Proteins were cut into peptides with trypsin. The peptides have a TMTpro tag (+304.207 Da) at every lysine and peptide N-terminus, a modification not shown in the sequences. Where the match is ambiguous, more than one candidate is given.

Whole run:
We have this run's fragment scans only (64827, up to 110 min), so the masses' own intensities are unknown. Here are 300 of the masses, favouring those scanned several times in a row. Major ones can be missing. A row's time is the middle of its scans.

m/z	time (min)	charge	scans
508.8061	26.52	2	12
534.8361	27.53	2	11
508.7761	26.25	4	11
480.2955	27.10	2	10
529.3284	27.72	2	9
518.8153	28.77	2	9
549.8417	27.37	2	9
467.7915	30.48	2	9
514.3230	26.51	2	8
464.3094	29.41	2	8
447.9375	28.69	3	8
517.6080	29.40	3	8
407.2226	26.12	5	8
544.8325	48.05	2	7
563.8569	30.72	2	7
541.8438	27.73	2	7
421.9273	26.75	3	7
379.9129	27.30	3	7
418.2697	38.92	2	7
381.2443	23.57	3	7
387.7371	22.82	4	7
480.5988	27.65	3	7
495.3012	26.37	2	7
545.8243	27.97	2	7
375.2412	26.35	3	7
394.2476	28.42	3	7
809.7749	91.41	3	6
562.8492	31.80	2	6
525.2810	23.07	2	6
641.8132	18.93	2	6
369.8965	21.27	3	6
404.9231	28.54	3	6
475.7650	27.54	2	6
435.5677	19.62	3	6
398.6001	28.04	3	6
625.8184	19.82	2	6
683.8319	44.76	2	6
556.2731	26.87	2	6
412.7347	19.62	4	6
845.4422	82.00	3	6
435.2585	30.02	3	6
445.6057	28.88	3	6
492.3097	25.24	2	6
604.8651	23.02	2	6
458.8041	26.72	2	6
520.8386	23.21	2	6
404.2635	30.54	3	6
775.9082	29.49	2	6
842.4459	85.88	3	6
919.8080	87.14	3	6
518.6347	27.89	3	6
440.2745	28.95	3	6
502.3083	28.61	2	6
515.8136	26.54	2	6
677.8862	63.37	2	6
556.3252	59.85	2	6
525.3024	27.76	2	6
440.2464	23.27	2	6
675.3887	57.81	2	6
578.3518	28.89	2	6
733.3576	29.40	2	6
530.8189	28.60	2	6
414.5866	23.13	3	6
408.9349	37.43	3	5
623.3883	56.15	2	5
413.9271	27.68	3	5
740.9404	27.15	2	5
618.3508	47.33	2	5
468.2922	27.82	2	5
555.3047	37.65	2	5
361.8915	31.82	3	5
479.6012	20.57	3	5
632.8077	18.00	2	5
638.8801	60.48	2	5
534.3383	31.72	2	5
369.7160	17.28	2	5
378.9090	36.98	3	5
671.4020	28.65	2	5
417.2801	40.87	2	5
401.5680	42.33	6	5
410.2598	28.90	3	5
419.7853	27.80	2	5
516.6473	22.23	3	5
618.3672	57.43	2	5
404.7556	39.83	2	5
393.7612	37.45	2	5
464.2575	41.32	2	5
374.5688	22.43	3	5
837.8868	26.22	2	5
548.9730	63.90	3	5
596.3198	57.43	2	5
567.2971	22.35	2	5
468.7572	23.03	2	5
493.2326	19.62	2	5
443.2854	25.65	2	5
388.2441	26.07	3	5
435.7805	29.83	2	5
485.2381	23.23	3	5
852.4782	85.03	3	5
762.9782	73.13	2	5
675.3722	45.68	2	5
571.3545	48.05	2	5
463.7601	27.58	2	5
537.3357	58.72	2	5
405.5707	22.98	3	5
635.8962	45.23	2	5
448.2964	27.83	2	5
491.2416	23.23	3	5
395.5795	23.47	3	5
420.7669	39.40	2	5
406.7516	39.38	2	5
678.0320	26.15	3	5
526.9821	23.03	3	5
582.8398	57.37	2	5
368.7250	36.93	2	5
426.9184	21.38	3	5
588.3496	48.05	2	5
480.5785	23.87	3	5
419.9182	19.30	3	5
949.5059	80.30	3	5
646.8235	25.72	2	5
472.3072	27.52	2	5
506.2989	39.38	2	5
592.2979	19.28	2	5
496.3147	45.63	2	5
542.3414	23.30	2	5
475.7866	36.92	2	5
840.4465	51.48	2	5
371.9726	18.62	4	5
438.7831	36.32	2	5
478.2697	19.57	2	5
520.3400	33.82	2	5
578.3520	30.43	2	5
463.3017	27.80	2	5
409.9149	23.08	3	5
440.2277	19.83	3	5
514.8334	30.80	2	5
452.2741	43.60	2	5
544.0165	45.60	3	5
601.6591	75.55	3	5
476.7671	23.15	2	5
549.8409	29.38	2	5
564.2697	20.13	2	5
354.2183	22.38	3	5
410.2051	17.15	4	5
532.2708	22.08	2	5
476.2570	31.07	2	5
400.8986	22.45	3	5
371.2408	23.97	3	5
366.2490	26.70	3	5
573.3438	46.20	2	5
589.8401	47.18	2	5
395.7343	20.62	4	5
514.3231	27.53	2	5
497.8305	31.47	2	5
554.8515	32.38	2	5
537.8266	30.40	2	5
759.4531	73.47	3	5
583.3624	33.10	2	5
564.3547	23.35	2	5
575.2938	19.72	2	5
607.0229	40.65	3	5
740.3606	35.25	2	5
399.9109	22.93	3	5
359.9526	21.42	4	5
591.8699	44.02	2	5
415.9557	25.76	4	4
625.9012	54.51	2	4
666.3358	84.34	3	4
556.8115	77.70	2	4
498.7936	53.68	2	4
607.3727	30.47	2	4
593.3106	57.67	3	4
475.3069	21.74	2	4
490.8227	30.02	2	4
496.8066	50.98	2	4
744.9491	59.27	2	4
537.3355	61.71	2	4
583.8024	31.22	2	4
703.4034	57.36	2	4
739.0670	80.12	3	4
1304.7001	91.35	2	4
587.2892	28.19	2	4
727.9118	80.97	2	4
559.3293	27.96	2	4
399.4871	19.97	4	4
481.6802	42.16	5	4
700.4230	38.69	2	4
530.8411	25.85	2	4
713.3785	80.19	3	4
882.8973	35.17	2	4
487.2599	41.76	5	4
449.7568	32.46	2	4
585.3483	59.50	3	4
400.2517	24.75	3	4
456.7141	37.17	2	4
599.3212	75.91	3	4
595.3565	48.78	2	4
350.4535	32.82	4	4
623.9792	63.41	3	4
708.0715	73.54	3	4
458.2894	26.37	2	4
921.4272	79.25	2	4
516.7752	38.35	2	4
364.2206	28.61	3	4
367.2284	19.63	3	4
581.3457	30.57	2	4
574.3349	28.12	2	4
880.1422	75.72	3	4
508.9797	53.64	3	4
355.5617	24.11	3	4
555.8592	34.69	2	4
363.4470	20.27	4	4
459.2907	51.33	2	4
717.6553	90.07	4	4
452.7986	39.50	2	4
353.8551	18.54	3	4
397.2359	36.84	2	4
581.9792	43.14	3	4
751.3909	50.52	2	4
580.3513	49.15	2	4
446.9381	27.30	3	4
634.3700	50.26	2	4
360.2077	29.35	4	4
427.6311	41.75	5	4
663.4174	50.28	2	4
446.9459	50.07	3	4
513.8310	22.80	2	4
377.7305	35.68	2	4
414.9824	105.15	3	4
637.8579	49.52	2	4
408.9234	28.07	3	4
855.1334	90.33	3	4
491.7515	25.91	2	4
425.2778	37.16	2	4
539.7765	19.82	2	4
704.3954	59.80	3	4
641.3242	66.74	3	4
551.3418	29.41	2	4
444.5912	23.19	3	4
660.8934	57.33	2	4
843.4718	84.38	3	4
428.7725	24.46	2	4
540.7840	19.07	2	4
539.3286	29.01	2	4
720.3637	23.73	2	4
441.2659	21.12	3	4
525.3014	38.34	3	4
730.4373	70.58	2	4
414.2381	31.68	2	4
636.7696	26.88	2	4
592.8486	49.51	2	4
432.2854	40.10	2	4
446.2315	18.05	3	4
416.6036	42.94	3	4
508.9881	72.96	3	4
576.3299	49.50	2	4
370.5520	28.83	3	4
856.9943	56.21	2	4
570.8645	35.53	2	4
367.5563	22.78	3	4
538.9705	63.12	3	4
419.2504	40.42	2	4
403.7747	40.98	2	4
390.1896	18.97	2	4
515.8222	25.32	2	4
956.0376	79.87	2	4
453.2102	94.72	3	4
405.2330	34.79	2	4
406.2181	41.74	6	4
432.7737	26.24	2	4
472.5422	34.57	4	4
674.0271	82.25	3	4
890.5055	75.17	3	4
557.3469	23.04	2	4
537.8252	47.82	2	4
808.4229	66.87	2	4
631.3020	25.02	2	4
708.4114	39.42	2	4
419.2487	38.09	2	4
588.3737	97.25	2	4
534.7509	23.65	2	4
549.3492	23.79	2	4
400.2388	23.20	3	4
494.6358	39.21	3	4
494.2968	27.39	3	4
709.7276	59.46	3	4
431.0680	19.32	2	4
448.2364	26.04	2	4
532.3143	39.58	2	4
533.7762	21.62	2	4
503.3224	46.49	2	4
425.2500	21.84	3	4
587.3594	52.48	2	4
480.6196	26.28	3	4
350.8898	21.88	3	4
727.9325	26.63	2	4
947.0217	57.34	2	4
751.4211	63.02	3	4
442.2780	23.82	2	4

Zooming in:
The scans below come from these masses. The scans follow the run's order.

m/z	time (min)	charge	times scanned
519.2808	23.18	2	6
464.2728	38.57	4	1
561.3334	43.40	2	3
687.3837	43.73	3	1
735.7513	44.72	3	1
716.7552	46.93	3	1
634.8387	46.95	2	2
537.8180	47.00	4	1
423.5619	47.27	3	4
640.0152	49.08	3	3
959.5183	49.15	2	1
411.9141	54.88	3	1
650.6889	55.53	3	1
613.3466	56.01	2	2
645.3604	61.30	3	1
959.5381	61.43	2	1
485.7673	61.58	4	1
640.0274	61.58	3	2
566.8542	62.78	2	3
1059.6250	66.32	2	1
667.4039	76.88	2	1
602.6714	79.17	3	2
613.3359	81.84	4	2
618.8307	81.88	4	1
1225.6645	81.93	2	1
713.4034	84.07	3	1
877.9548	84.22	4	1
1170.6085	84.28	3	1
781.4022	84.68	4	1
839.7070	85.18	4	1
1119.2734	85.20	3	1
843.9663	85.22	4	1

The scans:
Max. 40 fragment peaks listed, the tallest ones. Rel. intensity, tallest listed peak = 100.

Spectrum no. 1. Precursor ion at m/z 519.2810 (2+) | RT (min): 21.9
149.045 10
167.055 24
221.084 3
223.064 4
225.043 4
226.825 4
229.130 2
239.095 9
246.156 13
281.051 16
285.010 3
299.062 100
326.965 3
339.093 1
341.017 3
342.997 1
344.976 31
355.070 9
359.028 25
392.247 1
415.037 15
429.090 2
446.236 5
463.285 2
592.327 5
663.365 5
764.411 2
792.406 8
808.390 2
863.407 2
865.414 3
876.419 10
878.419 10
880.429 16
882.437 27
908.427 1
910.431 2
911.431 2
Interpreted peaks: 246.16 y2 +AR; 446.24 y4 +AE; 392.25 b1 +S; 463.29 b2 +A; 592.33 b3 +E; 663.37 b4 +A; 792.41 b5 +E; 229.13 y2-NH3; 764.41 a5
Best match: SAEAEAR
Confidence: very likely
Other possibilities: none close

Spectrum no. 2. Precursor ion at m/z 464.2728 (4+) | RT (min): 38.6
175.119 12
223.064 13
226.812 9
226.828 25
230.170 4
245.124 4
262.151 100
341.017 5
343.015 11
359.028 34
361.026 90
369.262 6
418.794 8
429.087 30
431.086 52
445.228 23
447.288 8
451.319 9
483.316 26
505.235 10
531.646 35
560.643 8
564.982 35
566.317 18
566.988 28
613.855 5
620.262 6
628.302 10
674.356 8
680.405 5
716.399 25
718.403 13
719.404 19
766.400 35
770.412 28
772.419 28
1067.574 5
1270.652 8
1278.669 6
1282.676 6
Interpreted peaks: 175.12 y1 +R; 262.15 y2 +S; 505.24 y5 +AGD; 620.26 y6 +D; 445.23 y8++ +IR; 369.26 b1++ +K; 418.79 b2++ +V; 483.32 b3++ +E; 531.65 b9+++; 245.12 y2-NH3
Best match: KVEIRDAGDSR
Confidence: near certain
Other possibilities: none close

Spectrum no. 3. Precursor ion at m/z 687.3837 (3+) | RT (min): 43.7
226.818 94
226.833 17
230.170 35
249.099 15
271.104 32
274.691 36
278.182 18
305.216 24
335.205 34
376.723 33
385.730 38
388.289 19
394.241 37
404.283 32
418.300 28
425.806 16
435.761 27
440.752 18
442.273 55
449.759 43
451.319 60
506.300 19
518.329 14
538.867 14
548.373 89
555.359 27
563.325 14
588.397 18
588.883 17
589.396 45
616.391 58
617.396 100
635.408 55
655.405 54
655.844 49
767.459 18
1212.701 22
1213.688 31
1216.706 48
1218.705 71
Interpreted peaks: 451.32 y1 +K; 548.37 y2 +P; 274.69 y2++; 635.41 y3 +S; 442.27 b1 +H; 555.36 b2 +L; 278.18 b2++; 335.21 b3++ +N; 385.73 b4++ +T; 449.76 b5++ +Q; 506.30 b6++ +L; 563.33 b7++ +N; 617.40 y3-H2O; 376.72 b4-H2O++; 440.75 b5-H2O++; 305.22 tag ion
Best match: HLNTQLNNGESPK
Confidence: near certain
Other possibilities: none close

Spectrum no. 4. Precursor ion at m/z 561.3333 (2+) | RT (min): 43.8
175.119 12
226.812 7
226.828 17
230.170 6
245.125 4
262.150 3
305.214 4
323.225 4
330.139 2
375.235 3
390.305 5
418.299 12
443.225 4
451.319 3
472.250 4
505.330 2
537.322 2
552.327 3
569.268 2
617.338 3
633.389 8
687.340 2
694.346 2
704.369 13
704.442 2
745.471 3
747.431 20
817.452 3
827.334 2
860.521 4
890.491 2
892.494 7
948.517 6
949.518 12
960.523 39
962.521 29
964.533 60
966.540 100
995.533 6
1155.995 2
Interpreted peaks: 175.12 y1 +R; 262.15 y2 +S; 375.24 y3 +L; 617.34 y6 +GAN; 704.37 y7 +S; 418.30 b1 +I; 505.33 b2 +S; 633.39 b4 +GA; 747.43 b5 +N; 860.52 b6 +L; 245.13 y2-NH3; 472.25 y4-NH3; 687.34 y7-NH3; 390.31 a1; 552.33 p-H2O++; 330.14 internal SGAN; 305.21 tag ion
Best match: ISGANLSR
Confidence: near certain
Other possibilities: none close

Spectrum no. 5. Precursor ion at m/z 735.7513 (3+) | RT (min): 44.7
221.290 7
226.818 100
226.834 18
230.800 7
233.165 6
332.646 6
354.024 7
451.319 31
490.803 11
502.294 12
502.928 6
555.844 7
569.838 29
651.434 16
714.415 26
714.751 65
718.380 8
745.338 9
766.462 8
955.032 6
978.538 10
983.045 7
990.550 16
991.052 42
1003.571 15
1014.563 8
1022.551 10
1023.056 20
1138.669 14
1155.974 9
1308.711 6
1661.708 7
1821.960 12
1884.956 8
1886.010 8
Interpreted peaks: 451.32 y1 +K; 651.43 y3 +SL; 766.46 y4 +D; 490.80 b3++ +KNE; 1138.67 b5 +AS; 569.84 b5++; 1003.57 y7-CH4SO; 714.42 p-CH4SO+++; 714.75 p-CH4SO+++ iso1
Best match: KNEASPGM[+15.9949]DSLK
Confidence: very likely
Other possibilities: none close

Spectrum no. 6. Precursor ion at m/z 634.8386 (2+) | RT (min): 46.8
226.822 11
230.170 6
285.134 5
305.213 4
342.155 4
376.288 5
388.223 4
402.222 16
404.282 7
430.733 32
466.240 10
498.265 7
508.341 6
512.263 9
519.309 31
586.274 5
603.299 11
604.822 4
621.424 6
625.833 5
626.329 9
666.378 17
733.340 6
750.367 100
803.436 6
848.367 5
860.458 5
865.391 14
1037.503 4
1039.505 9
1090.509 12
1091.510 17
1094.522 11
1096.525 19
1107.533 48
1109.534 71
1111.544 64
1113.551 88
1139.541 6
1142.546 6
Interpreted peaks: 466.24 y4; 603.30 y5 +H; 750.37 y6 +F; 865.39 y7 +D; 404.28 b1 +V; 519.31 b2 +D; 666.38 b3 +F; 803.44 b4 +H; 402.22 b4++; 860.46 b5 +G; 430.73 b5++; 512.26 b6++ +Y; 586.27 y5-NH3; 733.34 y6-NH3; 848.37 y7-NH3; 376.29 a1; 625.83 p-H2O++; 626.33 p-NH3++; 285.13 internal FH; 342.16 internal FHG; 305.21 tag ion
Best match: VDFHGYAR
Confidence: near certain
Other possibilities: none close

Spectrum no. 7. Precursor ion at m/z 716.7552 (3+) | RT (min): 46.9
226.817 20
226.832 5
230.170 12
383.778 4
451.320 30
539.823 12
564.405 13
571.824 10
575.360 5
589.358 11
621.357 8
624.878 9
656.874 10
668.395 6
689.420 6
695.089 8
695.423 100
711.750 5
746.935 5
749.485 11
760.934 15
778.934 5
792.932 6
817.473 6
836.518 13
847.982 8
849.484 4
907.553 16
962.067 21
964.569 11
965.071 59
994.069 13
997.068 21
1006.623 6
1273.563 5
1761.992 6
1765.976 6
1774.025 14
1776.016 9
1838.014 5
Interpreted peaks: 451.32 y1 +K; 564.41 y2 +I; 749.49 y4 +GQ; 836.52 y5 +S; 907.55 y6 +A; 1006.62 y7 +V; 571.82 b4++; 621.36 b5++ +V; 656.87 b6++ +A; 792.93 b9++ +SGQ; 695.42 p-CH4SO+++
Best match: M[+15.9949]KEEVASGQIK
Confidence: near certain
Other possibilities: none close

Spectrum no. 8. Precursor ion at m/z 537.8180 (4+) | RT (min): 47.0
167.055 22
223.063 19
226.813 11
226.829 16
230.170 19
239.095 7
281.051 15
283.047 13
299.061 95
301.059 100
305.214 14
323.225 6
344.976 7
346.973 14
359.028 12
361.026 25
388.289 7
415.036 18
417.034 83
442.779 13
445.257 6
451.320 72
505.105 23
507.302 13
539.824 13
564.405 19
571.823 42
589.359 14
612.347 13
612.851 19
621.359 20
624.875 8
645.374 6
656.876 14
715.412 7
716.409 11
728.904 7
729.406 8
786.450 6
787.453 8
Same neutral mass as scan 7, in a different charge state and at about the same time. Shared peaks include scan 7's b4++, b5++, b6++, y1 and y2.
Interpreted peaks: 451.32 y1 +K; 564.41 y2 +I; 442.78 b2++ +M[+15.9949]K; 507.30 b3++ +E; 571.82 b4++ +E; 621.36 b5++ +V; 656.88 b6++ +A; 728.90 b8++ +SG; 612.35 b5-H2O++; 305.21 tag ion; 612.85 b5-H2O++ iso1; 729.41 b8++ iso1
Best match: M[+15.9949]KEEVASGQIK
Confidence: near certain
Other possibilities: none close

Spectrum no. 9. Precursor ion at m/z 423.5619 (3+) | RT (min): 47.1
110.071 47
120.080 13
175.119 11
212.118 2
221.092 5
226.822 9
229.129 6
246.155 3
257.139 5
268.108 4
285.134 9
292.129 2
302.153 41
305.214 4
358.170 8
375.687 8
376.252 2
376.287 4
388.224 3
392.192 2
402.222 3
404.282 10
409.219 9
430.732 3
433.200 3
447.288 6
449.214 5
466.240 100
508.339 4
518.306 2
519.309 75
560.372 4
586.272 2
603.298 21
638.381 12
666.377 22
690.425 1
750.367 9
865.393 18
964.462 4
Same neutral mass as scan 6, in a different charge state and at about the same time. Shared peaks include scan 6's b2, b3, b4++, b5++, y4, y5, y6 and y7.
Interpreted peaks: 175.12 y1 +R; 246.16 y2 +A; 409.22 y3 +Y; 466.24 y4 +G; 603.30 y5 +H; 302.15 y5++; 750.37 y6 +F; 375.69 y6++; 865.39 y7 +D; 433.20 y7++; 404.28 b1 +V; 519.31 b2 +D; 666.38 b3 +F; 402.22 b4++ +H; 430.73 b5++ +G; 229.13 y2-NH3; 392.19 y3-NH3; 449.21 y4-NH3; 586.27 y5-NH3; 376.29 a1; 638.38 a3; 221.09 internal GY; 257.14 internal FH-CO; 285.13 internal FH; 292.13 internal GYA; 110.07 imm H; 120.08 imm F; 305.21 tag ion
Best match: VDFHGYAR
Confidence: near certain
Other possibilities: none close

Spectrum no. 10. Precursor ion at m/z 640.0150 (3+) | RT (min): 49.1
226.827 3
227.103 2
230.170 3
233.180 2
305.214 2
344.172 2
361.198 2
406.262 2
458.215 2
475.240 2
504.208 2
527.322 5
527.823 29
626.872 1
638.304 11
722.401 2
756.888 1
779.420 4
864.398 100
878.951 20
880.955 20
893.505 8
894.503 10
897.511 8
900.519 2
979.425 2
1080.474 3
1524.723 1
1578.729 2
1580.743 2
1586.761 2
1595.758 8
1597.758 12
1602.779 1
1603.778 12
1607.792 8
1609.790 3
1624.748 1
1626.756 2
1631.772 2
Interpreted peaks: 361.20 y2 +WR; 475.24 y3 +N; 638.30 y4 +Y; 864.40 y6 +PE; 979.43 y7 +D; 1080.47 y8 +T; 756.89 y9++ +K; 406.26 b1 +T; 527.82 b4++ +KTD; 722.40 b7++ +PEY; 779.42 b8++ +N; 344.17 y2-NH3; 458.22 y3-NH3; 227.10 internal PE; 504.21 internal PEYN; 305.21 tag ion
Best match: TKTDPEYNWR
Confidence: near certain
Other possibilities: none close

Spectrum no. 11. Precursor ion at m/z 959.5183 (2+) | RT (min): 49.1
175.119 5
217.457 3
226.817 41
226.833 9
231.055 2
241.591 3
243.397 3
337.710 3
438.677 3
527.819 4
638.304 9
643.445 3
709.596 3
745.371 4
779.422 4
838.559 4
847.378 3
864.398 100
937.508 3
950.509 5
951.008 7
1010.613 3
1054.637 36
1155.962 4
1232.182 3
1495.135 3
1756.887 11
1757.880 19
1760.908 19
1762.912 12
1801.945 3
The same neutral mass as scan 10, in a different charge state and at about the same time. Recurring here: scan 10's b8++, y4 and y6.
Interpreted peaks: 175.12 y1 +R; 638.30 y4 +YNW; 864.40 y6 +PE; 838.56 b2 +TK; 1054.64 b4 +TD; 779.42 b8++; 847.38 y6-NH3; 950.51 p-H2O++; 951.01 p-NH3++
Best match: TKTDPEYNWR
Confidence: near certain
Other possibilities: none close

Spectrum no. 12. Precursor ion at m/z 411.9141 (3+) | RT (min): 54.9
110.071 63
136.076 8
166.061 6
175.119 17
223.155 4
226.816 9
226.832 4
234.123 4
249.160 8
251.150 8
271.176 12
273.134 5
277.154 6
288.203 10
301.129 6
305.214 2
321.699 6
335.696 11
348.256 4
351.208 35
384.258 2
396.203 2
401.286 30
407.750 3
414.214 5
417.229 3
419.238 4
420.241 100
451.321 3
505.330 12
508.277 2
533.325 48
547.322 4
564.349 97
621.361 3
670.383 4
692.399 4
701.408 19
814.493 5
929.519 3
Interpreted peaks: 175.12 y1 +R; 288.20 y2 +I; 401.29 y3 +I; 564.35 y4 +Y; 701.41 y5 +H; 351.21 y5++; 814.49 y6 +I; 407.75 y6++; 420.24 b1 +D; 533.33 b2 +I; 670.38 b3 +H; 335.70 b3++; 417.23 b4++ +Y; 271.18 y2-NH3; 384.26 y3-NH3; 547.32 y4-NH3; 505.33 a2; 223.16 internal IH-CO; 249.16 internal YI-CO; 251.15 internal IH; 273.13 internal HY-CO; 277.15 internal YI; 301.13 internal HY; 414.21 internal IHY; 110.07 imm H; 136.08 imm Y; 305.21 tag ion
Best match: DIHYIIR
Confidence: near certain
Other possibilities: none close

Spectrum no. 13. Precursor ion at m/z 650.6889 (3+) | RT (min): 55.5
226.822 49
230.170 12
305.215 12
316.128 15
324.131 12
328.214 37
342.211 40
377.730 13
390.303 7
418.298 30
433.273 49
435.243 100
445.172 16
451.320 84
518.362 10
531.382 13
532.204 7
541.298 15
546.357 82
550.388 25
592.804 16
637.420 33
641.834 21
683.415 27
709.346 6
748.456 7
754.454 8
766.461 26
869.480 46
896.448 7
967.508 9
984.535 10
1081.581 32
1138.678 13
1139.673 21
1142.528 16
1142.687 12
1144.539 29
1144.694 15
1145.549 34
Interpreted peaks: 451.32 y1 +K; 550.39 y2 +V; 637.42 y3 +S; 766.46 y4 +E; 984.54 y5 +W[+31.9898]; 1081.58 y6 +P; 541.30 y6++; 433.27 b1 +Q; 546.36 b2 +L; 683.42 b3 +H; 342.21 b3++; 754.45 b4 +A; 377.73 b4++; 869.48 b5 +D; 435.24 b5++; 592.80 b7++ +PW[+31.9898]; 748.46 y4-H2O; 967.51 y5-NH3; 518.36 a2; 316.13 internal PW[+31.9898]; 324.13 internal HAD; 445.17 internal PW[+31.9898]E; 532.20 internal PW[+31.9898]ES; 305.22 tag ion
Best match: QLHADPW[+31.9898]ESVK
Confidence: very likely
Other possibilities: none close

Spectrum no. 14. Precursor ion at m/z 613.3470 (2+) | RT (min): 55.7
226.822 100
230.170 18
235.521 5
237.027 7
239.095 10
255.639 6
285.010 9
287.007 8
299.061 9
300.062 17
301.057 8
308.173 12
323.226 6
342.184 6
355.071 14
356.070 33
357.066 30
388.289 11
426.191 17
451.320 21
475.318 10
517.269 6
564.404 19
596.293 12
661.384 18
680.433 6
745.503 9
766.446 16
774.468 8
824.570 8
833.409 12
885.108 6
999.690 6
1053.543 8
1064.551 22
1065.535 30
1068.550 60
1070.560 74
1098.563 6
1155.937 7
Interpreted peaks: -
Best match: none found

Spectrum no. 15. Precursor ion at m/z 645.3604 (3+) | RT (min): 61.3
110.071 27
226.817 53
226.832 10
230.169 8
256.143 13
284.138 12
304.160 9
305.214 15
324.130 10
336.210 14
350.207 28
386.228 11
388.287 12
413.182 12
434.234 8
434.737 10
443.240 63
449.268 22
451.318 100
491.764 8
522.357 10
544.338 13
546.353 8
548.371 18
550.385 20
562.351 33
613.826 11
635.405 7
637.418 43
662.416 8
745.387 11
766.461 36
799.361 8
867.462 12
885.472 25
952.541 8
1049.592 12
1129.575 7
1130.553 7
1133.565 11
Interpreted peaks: -
Best match: unidentified

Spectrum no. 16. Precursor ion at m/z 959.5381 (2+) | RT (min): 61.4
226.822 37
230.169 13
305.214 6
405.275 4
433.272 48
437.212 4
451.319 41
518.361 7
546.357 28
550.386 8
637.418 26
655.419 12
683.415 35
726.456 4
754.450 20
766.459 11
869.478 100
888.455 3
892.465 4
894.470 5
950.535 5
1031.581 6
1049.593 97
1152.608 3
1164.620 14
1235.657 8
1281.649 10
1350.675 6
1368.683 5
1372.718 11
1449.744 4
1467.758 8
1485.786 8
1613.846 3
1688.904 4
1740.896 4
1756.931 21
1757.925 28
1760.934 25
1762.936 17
Relative to scan 13, the neutral mass is about 31.98 Da lighter. Recurring here: scan 13's b2, b3, b4, b5, y1, y2, y3 and y4. Shifted by that mass: scan 13's y6 to 1049.59.
Interpreted peaks: 451.32 y1 +K; 550.39 y2 +V; 637.42 y3 +S; 766.46 y4 +E; 1049.59 y6 +PW; 1164.62 y7 +D; 1235.66 y8 +A; 1372.72 y9 +H; 1485.79 y10 +L; 433.27 b1 +Q; 546.36 b2 +L; 683.42 b3 +H; 754.45 b4 +A; 869.48 b5 +D; 1152.61 b7 +PW; 1281.65 b8 +E; 1368.68 b9 +S; 1467.76 b10 +V; 1031.58 y6-H2O; 1350.68 b9-H2O; 1449.74 b10-H2O; 405.28 a1; 518.36 a2; 655.42 a3; 726.46 a4; 950.54 p-H2O++; 437.21 internal LHAD; 305.21 tag ion
Best match: QLHADPWESVK
Confidence: near certain
Other possibilities: none close

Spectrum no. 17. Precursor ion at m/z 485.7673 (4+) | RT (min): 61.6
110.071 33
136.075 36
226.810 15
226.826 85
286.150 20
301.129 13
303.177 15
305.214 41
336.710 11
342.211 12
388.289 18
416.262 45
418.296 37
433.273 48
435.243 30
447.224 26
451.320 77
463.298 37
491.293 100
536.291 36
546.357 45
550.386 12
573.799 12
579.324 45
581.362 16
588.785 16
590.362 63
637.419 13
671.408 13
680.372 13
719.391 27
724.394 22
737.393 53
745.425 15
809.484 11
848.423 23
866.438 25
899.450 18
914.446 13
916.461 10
Against scan 16, this peptide measures about 21.98 Da heavier. The peaks in common include that scan's b1, b2, y1, y2 and y3.
Interpreted peaks: 451.32 y1 +K; 550.39 y2 +V; 637.42 y3 +S; 536.29 y6++ +PWE[+21.9819]; 433.27 b1 +Q; 546.36 b2 +L; 342.21 b3++ +H; 435.24 b5++ +AD; 110.07 imm H; 305.21 tag ion
Best match: QLHADPWESVK and a sodium ion in place of a proton (+21.982 Da), position not fixed by the fragments
Confidence: very likely
Other possibilities: none close

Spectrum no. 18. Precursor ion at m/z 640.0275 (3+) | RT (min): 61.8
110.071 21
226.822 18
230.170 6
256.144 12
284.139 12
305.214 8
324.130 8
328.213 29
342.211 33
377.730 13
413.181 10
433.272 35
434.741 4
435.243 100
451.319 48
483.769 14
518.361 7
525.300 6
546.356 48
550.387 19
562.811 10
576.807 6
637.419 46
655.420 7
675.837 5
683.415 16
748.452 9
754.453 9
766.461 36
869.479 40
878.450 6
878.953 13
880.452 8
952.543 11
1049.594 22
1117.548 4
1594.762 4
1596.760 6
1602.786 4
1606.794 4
Same neutral mass as scan 16, in a different charge state and at about the same time. The peaks in common include scan 16's b3, b4, b5, y1, y2, y3, y4 and y6.
Interpreted peaks: 451.32 y1 +K; 550.39 y2 +V; 637.42 y3 +S; 766.46 y4 +E; 952.54 y5 +W; 1049.59 y6 +P; 525.30 y6++; 433.27 b1 +Q; 546.36 b2 +L; 683.42 b3 +H; 342.21 b3++; 754.45 b4 +A; 377.73 b4++; 869.48 b5 +D; 435.24 b5++; 483.77 b6++ +P; 576.81 b7++ +W; 748.45 y4-H2O; 675.84 b9-H2O++; 518.36 a2; 655.42 a3; 256.14 internal PW-CO; 284.14 internal PW; 324.13 internal HAD; 413.18 internal PWE; 110.07 imm H; 305.21 tag ion
Best match: QLHADPWESVK
Confidence: near certain
Other possibilities: none close

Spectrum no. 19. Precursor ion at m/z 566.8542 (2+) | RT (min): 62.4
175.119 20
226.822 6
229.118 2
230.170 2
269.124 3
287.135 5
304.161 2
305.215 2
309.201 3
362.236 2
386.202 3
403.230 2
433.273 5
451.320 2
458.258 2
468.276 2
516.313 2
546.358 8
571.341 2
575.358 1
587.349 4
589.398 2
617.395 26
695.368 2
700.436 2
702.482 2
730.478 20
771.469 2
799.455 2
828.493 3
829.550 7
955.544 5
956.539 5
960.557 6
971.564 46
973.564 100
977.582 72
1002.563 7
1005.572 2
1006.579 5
Interpreted peaks: 175.12 y1 +R; 304.16 y2 +E; 403.23 y3 +V; 516.31 y4 +L; 587.35 y5 +A; 700.44 y6 +L; 771.47 y7 +A; 362.24 b1 +G; 433.27 b2 +A; 546.36 b3 +L; 617.40 b4 +A; 730.48 b5 +L; 829.55 b6 +V; 287.14 y2-NH3; 386.20 y3-NH3; 589.40 a4; 702.48 a5; 305.22 tag ion
Best match: GALALVER
Confidence: near certain
Other possibilities: none close

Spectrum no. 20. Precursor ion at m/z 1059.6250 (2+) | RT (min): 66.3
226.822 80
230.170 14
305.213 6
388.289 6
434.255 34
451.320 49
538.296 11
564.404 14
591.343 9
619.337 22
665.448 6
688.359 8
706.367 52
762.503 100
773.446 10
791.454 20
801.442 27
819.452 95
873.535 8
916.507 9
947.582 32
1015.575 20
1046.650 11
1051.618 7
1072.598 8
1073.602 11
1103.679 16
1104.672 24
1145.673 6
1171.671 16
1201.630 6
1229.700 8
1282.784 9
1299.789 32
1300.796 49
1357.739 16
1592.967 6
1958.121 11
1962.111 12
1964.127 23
Interpreted peaks: 451.32 y1 +K; 564.40 y2 +L; 665.45 y3 +T; 762.50 y4 +P; 947.58 y6 +GQ; 1046.65 y7 +V; 1103.68 y8 +G; 1299.79 y10 +PV; 434.26 b1 +E; 619.34 b3 +GQ; 706.37 b4 +S; 819.45 b5 +L; 916.51 b6 +P; 1015.58 b7 +V; 1072.60 b8 +G; 1171.67 b9 +V; 873.54 y5-NH3; 1282.78 y10-NH3; 688.36 b4-H2O; 801.44 b5-H2O; 591.34 a3; 791.45 a5; 538.30 internal PVGVGQ; 305.21 tag ion; 1300.80 y10 iso1
Best match: EGQSLPVGVGQPTLK
Confidence: near certain
Other possibilities: none close

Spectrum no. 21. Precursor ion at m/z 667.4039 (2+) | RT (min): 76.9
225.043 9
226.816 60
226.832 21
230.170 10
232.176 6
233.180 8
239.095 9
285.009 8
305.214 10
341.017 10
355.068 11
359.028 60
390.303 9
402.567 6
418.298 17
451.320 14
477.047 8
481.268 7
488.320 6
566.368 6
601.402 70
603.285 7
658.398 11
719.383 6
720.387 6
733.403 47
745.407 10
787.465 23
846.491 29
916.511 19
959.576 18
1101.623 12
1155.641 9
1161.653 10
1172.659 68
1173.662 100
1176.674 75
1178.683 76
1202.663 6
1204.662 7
Interpreted peaks: 488.32 y4; 601.40 y5 +L; 787.47 y7 +AD; 916.51 y8 +E; 418.30 b1 +I; 733.40 b4 +EAD; 846.49 b5 +L; 959.58 b6 +L; 390.30 a1; 658.40 p-H2O++; 305.21 tag ion
Best match: IEADLLLSR
Confidence: near certain
Other possibilities: none close

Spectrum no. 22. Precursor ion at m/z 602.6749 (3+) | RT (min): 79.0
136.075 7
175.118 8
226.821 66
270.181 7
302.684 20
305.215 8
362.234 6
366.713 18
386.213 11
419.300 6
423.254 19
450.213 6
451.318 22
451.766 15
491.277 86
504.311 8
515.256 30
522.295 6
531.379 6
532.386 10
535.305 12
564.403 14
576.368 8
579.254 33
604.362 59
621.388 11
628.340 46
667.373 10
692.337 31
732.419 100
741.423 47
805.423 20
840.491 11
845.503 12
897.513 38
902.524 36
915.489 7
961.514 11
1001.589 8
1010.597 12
Interpreted peaks: 175.12 y1 +R; 450.21 y3 +QM[+15.9949]; 579.25 y4 +E; 692.34 y5 +I; 805.42 y6 +L; 961.51 y8 +GV; 362.23 b1 +G; 491.28 b2 +E; 604.36 b3 +L; 732.42 b4 +Q; 845.50 b5 +L; 902.52 b6 +G; 1001.59 b7 +V; 386.21 y3-CH4SO; 515.26 y4-CH4SO; 628.34 y5-CH4SO; 741.42 y6-CH4SO; 840.49 y7-CH4SO; 897.51 y8-CH4SO; 1010.60 y9-CH4SO; 576.37 a3; 270.18 internal LGV; 305.22 tag ion
Best match: GELQLGVLIEQM[+15.9949]R
Confidence: near certain
Other possibilities: none close

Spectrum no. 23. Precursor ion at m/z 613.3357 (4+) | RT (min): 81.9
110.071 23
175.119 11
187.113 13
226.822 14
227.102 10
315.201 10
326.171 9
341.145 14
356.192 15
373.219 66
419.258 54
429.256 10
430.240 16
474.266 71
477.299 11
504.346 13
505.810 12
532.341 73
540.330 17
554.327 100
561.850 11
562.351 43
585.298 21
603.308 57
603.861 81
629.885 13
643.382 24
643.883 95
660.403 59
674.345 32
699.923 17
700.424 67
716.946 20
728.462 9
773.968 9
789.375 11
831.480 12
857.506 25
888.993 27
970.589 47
Interpreted peaks: 175.12 y1 +R; 373.22 y3 +PT; 187.11 y3++; 474.27 y4 +T; 603.31 y5 +E; 674.35 y6 +A; 789.38 y7 +D; 419.26 b1 +N; 532.34 b2 +I; 728.46 b4 +PV; 857.51 b5 +E; 970.59 b6 +L; 554.33 b7++ +H; 603.86 b8++ +V; 660.40 b9++ +L; 716.95 b10++ +L; 773.97 b11++ +N; 831.48 b12++ +D; 888.99 b13++ +D; 356.19 y3-NH3; 585.30 y5-H2O; 504.35 a2; 326.17 internal PVE; 110.07 imm H
Best match: NIPVELHVLLNDDAETPTR
Confidence: near certain
Other possibilities: none close

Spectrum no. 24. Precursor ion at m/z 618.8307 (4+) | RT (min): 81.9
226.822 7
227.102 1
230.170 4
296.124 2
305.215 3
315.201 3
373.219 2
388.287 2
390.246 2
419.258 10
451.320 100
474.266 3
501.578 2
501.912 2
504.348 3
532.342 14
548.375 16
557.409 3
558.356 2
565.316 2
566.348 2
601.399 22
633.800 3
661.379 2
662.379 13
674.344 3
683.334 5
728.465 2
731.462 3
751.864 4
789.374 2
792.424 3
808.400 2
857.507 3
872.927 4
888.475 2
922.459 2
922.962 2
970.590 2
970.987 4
Against scan 23, the neutral mass is about 21.98 Da heavier. Recurring here: that scan's b2, b4, b5, b6, y3, y4, y6 and y7.
Interpreted peaks: 373.22 y3 +PTR; 474.27 y4 +T; 674.34 y6 +AE; 789.37 y7 +D; 633.80 y11++; 683.33 y12++ +V; 751.86 y13++ +H; 501.58 y13+++; 808.40 y14++ +L; 872.93 y15++ +E; 922.46 y16++ +V; 970.99 y17++ +P; 419.26 b1 +N; 532.34 b2 +I; 728.47 b4 +PV; 857.51 b5 +E; 970.59 b6 +L; 504.35 a2; 601.40 a3; 305.22 tag ion; 501.91 y13+++ iso1; 922.96 y16++ iso1
Best match: NIPVELHVLLNDDAETPTR and a sodium ion in place of a proton (+21.982 Da), position not fixed by the fragments
Confidence: very likely
Other possibilities: none close

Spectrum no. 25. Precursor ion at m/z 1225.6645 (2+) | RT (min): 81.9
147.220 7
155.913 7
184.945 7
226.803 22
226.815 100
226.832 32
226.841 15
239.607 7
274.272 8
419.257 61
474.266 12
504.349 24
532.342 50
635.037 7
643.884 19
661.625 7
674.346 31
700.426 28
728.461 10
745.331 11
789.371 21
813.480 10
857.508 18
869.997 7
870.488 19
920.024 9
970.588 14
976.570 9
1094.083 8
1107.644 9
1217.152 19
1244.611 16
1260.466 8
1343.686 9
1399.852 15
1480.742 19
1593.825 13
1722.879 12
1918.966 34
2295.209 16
Same neutral mass as scan 23, in a different charge state and at about the same time. Shared peaks include that scan's b1, b2, b4, b5, b6, y4, y6 and y7.
Interpreted peaks: 474.27 y4; 674.35 y6 +AE; 789.37 y7 +D; 1244.61 y11; 1343.69 y12 +V; 1480.74 y13 +H; 1593.83 y14 +L; 1722.88 y15 +E; 1918.97 y17 +PV; 419.26 b1 +N; 532.34 b2 +I; 728.46 b4 +PV; 857.51 b5 +E; 970.59 b6 +L; 1107.64 b7 +H; 504.35 a2; 1217.15 p-NH3++
Best match: NIPVELHVLLNDDAETPTR
Confidence: near certain
Other possibilities: none close

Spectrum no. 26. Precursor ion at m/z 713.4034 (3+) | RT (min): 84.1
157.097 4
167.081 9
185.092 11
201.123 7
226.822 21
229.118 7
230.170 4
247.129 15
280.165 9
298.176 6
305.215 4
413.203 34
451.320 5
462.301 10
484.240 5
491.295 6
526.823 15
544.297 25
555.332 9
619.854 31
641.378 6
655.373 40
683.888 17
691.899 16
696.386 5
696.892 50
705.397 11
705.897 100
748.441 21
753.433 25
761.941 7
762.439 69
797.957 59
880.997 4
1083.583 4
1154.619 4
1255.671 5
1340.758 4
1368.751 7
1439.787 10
Interpreted peaks: 247.13 y2 +DL; 544.30 y5 +PSL; 491.30 b1 +W; 462.30 b2++ +K; 526.82 b3++ +E; 555.33 b4++ +G; 619.85 b5++ +E; 655.37 b6++ +A; 705.90 b7++ +T; 762.44 b8++ +L; 797.96 b9++ +A; 229.12 y2-H2O; 696.89 b7-H2O++; 753.43 b8-H2O++; 881.00 b11-H2O++; 157.10 internal PS-CO; 167.08 internal PS-H2O; 185.09 internal PS; 201.12 internal SL; 280.17 internal PSL-H2O; 298.18 internal PSL; 413.20 internal PSLD; 305.22 tag ion
Best match: WKEGEATLAPSLDL
Confidence: near certain
Other possibilities: none close

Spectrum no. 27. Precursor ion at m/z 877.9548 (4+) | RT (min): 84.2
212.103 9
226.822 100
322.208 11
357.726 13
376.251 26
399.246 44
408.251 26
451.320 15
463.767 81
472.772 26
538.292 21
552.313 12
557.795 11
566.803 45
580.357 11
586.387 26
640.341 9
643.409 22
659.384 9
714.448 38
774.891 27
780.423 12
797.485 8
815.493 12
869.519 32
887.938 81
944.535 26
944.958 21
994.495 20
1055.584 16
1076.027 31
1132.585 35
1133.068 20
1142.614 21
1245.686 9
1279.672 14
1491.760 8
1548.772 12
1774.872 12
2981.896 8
Interpreted peaks: 659.38 y7; 869.52 y9 +PL; 1055.58 y11 +GE; 1142.61 y12 +S; 1279.67 y13 +H; 640.34 y13++; 1491.76 y15 +PD; 1548.77 y16 +G; 774.89 y16++; 1774.87 y18 +PE; 887.94 y18++; 944.96 y19++ +N; 994.50 y20++ +V; 1076.03 y21++ +Y; 376.25 b1 +A; 586.39 b3 +PL; 643.41 b4 +G; 714.45 b5 +A; 815.49 b6 +T; 944.54 b7 +E; 1245.69 b10 +MGL; 797.49 b6-H2O; 212.10 internal NP
Best match: APLGATEMGLIYVNPEGPDHSGEPLSAAAAIR
Confidence: near certain
Other possibilities: none close

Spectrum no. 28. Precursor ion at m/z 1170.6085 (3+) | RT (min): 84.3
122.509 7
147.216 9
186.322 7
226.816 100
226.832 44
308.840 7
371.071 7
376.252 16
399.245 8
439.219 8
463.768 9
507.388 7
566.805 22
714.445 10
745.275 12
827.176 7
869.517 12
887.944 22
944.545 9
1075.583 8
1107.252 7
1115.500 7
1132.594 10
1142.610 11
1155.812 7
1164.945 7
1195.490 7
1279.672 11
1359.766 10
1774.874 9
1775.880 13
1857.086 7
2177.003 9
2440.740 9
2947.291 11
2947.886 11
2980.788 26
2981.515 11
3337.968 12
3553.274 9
Interpreted peaks: 869.52 y9; 1142.61 y12 +SGE; 1279.67 y13 +H; 1774.87 y18; 887.94 y18++; 376.25 b1 +A; 714.45 b5; 944.55 b7 +TE; 1075.58 b8 +M; 1132.59 b9 +G; 1775.88 y18 iso1
Best match: APLGATEMGLIYVNPEGPDHSGEPLSAAAAIR with an M+1 precursor
Confidence: very likely
Other possibilities: none close

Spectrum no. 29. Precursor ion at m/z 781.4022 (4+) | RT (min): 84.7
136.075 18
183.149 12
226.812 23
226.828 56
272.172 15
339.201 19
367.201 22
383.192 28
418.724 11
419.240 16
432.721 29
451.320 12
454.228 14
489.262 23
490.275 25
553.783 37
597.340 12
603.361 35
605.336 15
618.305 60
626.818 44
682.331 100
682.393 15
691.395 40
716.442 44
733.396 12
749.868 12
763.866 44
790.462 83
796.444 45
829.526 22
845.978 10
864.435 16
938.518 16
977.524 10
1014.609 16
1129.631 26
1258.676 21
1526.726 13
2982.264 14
Interpreted peaks: 272.17 y2 +PR; 419.24 y3 +F; 490.28 y4 +A; 603.36 y5 +L; 716.44 y6 +L; 829.53 y7 +I; 1014.61 y9 +GQ; 1129.63 y10 +N[+0.9840]; 1258.68 y11 +E; 605.34 b2 +YH; 733.40 b3 +Q; 367.20 b3++; 864.44 b4 +M; 432.72 b4++; 977.52 b5 +L; 489.26 b5++; 553.78 b6++ +E; 618.31 b7++ +E; 682.33 b8++ +Q; 1526.73 b9 +Y; 763.87 b9++; 339.20 internal PLQ; 136.08 imm Y
Best match: YHQMLEEQYPLQEN[+0.9840]GQILLAFPR
Confidence: near certain
Other possibilities: none close

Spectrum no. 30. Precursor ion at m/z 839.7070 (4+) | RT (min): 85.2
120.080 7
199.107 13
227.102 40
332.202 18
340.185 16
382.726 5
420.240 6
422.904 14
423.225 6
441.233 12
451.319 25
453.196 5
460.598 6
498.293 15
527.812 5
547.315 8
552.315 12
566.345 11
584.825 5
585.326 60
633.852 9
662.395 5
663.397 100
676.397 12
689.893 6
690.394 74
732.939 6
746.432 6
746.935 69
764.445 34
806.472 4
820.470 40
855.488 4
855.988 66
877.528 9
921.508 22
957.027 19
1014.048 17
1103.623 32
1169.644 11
Interpreted peaks: 451.32 y1 +K; 566.35 y2 +D; 663.40 y3 +P; 332.20 y3++; 764.45 y4 +T; 382.73 y4++; 877.53 y5 +I; 1103.62 y7 +PE; 552.32 y7++; 420.24 b1 +D; 527.81 b4++ +MAK; 1169.64 b5 +D; 585.33 b5++; 633.85 b6++ +P; 690.39 b7++ +I; 746.94 b8++ +I; 820.47 b9++ +F; 855.99 b10++ +A; 921.51 b11++ +M; 957.03 b12++ +A; 1014.05 b13++ +N; 746.43 y4-H2O; 199.11 internal TP; 227.10 internal PE; 340.19 internal PEI; 441.23 internal PEIT; 453.20 internal PEPE; 120.08 imm F
Best match: DMAKDPIIFAMANPEPEITPDK
Confidence: near certain
Other possibilities: none close

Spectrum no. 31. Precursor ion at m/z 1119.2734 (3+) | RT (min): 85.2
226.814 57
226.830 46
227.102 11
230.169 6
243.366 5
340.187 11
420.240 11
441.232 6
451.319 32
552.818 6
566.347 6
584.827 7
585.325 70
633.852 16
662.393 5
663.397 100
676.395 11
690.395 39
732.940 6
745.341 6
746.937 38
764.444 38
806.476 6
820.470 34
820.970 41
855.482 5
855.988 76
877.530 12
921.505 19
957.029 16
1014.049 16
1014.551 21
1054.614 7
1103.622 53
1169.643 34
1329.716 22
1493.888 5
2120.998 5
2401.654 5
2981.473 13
Same neutral mass as scan 30, in a different charge state and at about the same time. The peaks in common include that scan's b12++, b13++, y1, y2, y3, y4, y5 and y7.
Interpreted peaks: 451.32 y1 +K; 566.35 y2 +D; 663.40 y3 +P; 764.44 y4 +T; 877.53 y5 +I; 1103.62 y7 +PE; 1329.72 y9 +PE; 420.24 b1 +D; 1054.61 b4 +MAK; 1169.64 b5 +D; 585.33 b5++; 633.85 b6++ +P; 690.40 b7++ +I; 746.94 b8++ +I; 820.47 b9++ +F; 855.99 b10++ +A; 921.51 b11++ +M; 957.03 b12++ +A; 1014.05 b13++ +N; 227.10 internal PE; 340.19 internal PEI; 441.23 internal PEIT; 820.97 b9++ iso1; 1014.55 b13++ iso1
Best match: DMAKDPIIFAMANPEPEITPDK
Confidence: near certain
Other possibilities: none close

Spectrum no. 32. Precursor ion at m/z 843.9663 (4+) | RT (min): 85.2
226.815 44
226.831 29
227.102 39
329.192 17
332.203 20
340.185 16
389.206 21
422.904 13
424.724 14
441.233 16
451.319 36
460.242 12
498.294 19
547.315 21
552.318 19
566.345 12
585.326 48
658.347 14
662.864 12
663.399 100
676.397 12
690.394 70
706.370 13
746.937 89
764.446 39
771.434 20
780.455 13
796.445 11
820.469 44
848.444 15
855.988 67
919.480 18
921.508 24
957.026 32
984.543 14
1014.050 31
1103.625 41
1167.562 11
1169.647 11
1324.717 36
Interpreted peaks: 451.32 y1 +K; 566.35 y2 +D; 663.40 y3 +P; 332.20 y3++; 764.45 y4 +T; 1103.63 y7 +PEI; 552.32 y7++; 1169.65 b5; 585.33 b5++; 690.39 b7++ +PI; 746.94 b8++ +I; 820.47 b9++ +F; 855.99 b10++ +A; 921.51 b11++ +M; 957.03 b12++ +A; 1014.05 b13++ +N; 227.10 internal EP; 340.19 internal PEI; 441.23 internal PEIT
Best match: DMAKDPIIFAMANP[+15.9949]EPEITPDK with an M+1 precursor
Confidence: very likely
Other possibilities: none close

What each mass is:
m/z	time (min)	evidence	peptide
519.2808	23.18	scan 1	SAEAEAR
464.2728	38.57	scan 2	KVEIRDAGDSR
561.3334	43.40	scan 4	ISGANLSR
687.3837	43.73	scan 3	HLNTQLNNGESPK
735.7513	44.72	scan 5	KNEASPGM[+15.9949]DSLK
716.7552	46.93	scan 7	M[+15.9949]KEEVASGQIK
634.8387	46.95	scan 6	VDFHGYAR
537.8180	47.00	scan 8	M[+15.9949]KEEVASGQIK
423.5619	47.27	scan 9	VDFHGYAR
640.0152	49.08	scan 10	TKTDPEYNWR
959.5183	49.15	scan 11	TKTDPEYNWR
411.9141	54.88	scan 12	DIHYIIR
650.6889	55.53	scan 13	QLHADPW[+31.9898]ESVK
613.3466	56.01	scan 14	no label
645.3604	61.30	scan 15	no label
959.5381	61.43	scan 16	QLHADPWESVK
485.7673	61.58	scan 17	QLHADPWESVK with a sodium ion in place of a proton (+21.982 Da) (unlocalised)
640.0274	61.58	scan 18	QLHADPWESVK
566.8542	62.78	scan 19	GALALVER
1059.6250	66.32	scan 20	EGQSLPVGVGQPTLK
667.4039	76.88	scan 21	IEADLLLSR
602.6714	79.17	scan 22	GELQLGVLIEQM[+15.9949]R
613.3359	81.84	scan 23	NIPVELHVLLNDDAETPTR
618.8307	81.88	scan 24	NIPVELHVLLNDDAETPTR with a sodium ion in place of a proton (+21.982 Da); the site is not settled
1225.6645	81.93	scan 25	NIPVELHVLLNDDAETPTR
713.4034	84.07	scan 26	WKEGEATLAPSLDL
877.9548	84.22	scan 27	APLGATEMGLIYVNPEGPDHSGEPLSAAAAIR
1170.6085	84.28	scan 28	APLGATEMGLIYVNPEGPDHSGEPLSAAAAIR with an M+1 precursor
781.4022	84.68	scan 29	YHQMLEEQYPLQEN[+0.9840]GQILLAFPR
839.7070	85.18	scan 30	DMAKDPIIFAMANPEPEITPDK
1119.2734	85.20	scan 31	DMAKDPIIFAMANPEPEITPDK
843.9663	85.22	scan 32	DMAKDPIIFAMANP[+15.9949]EPEITPDK with an M+1 precursor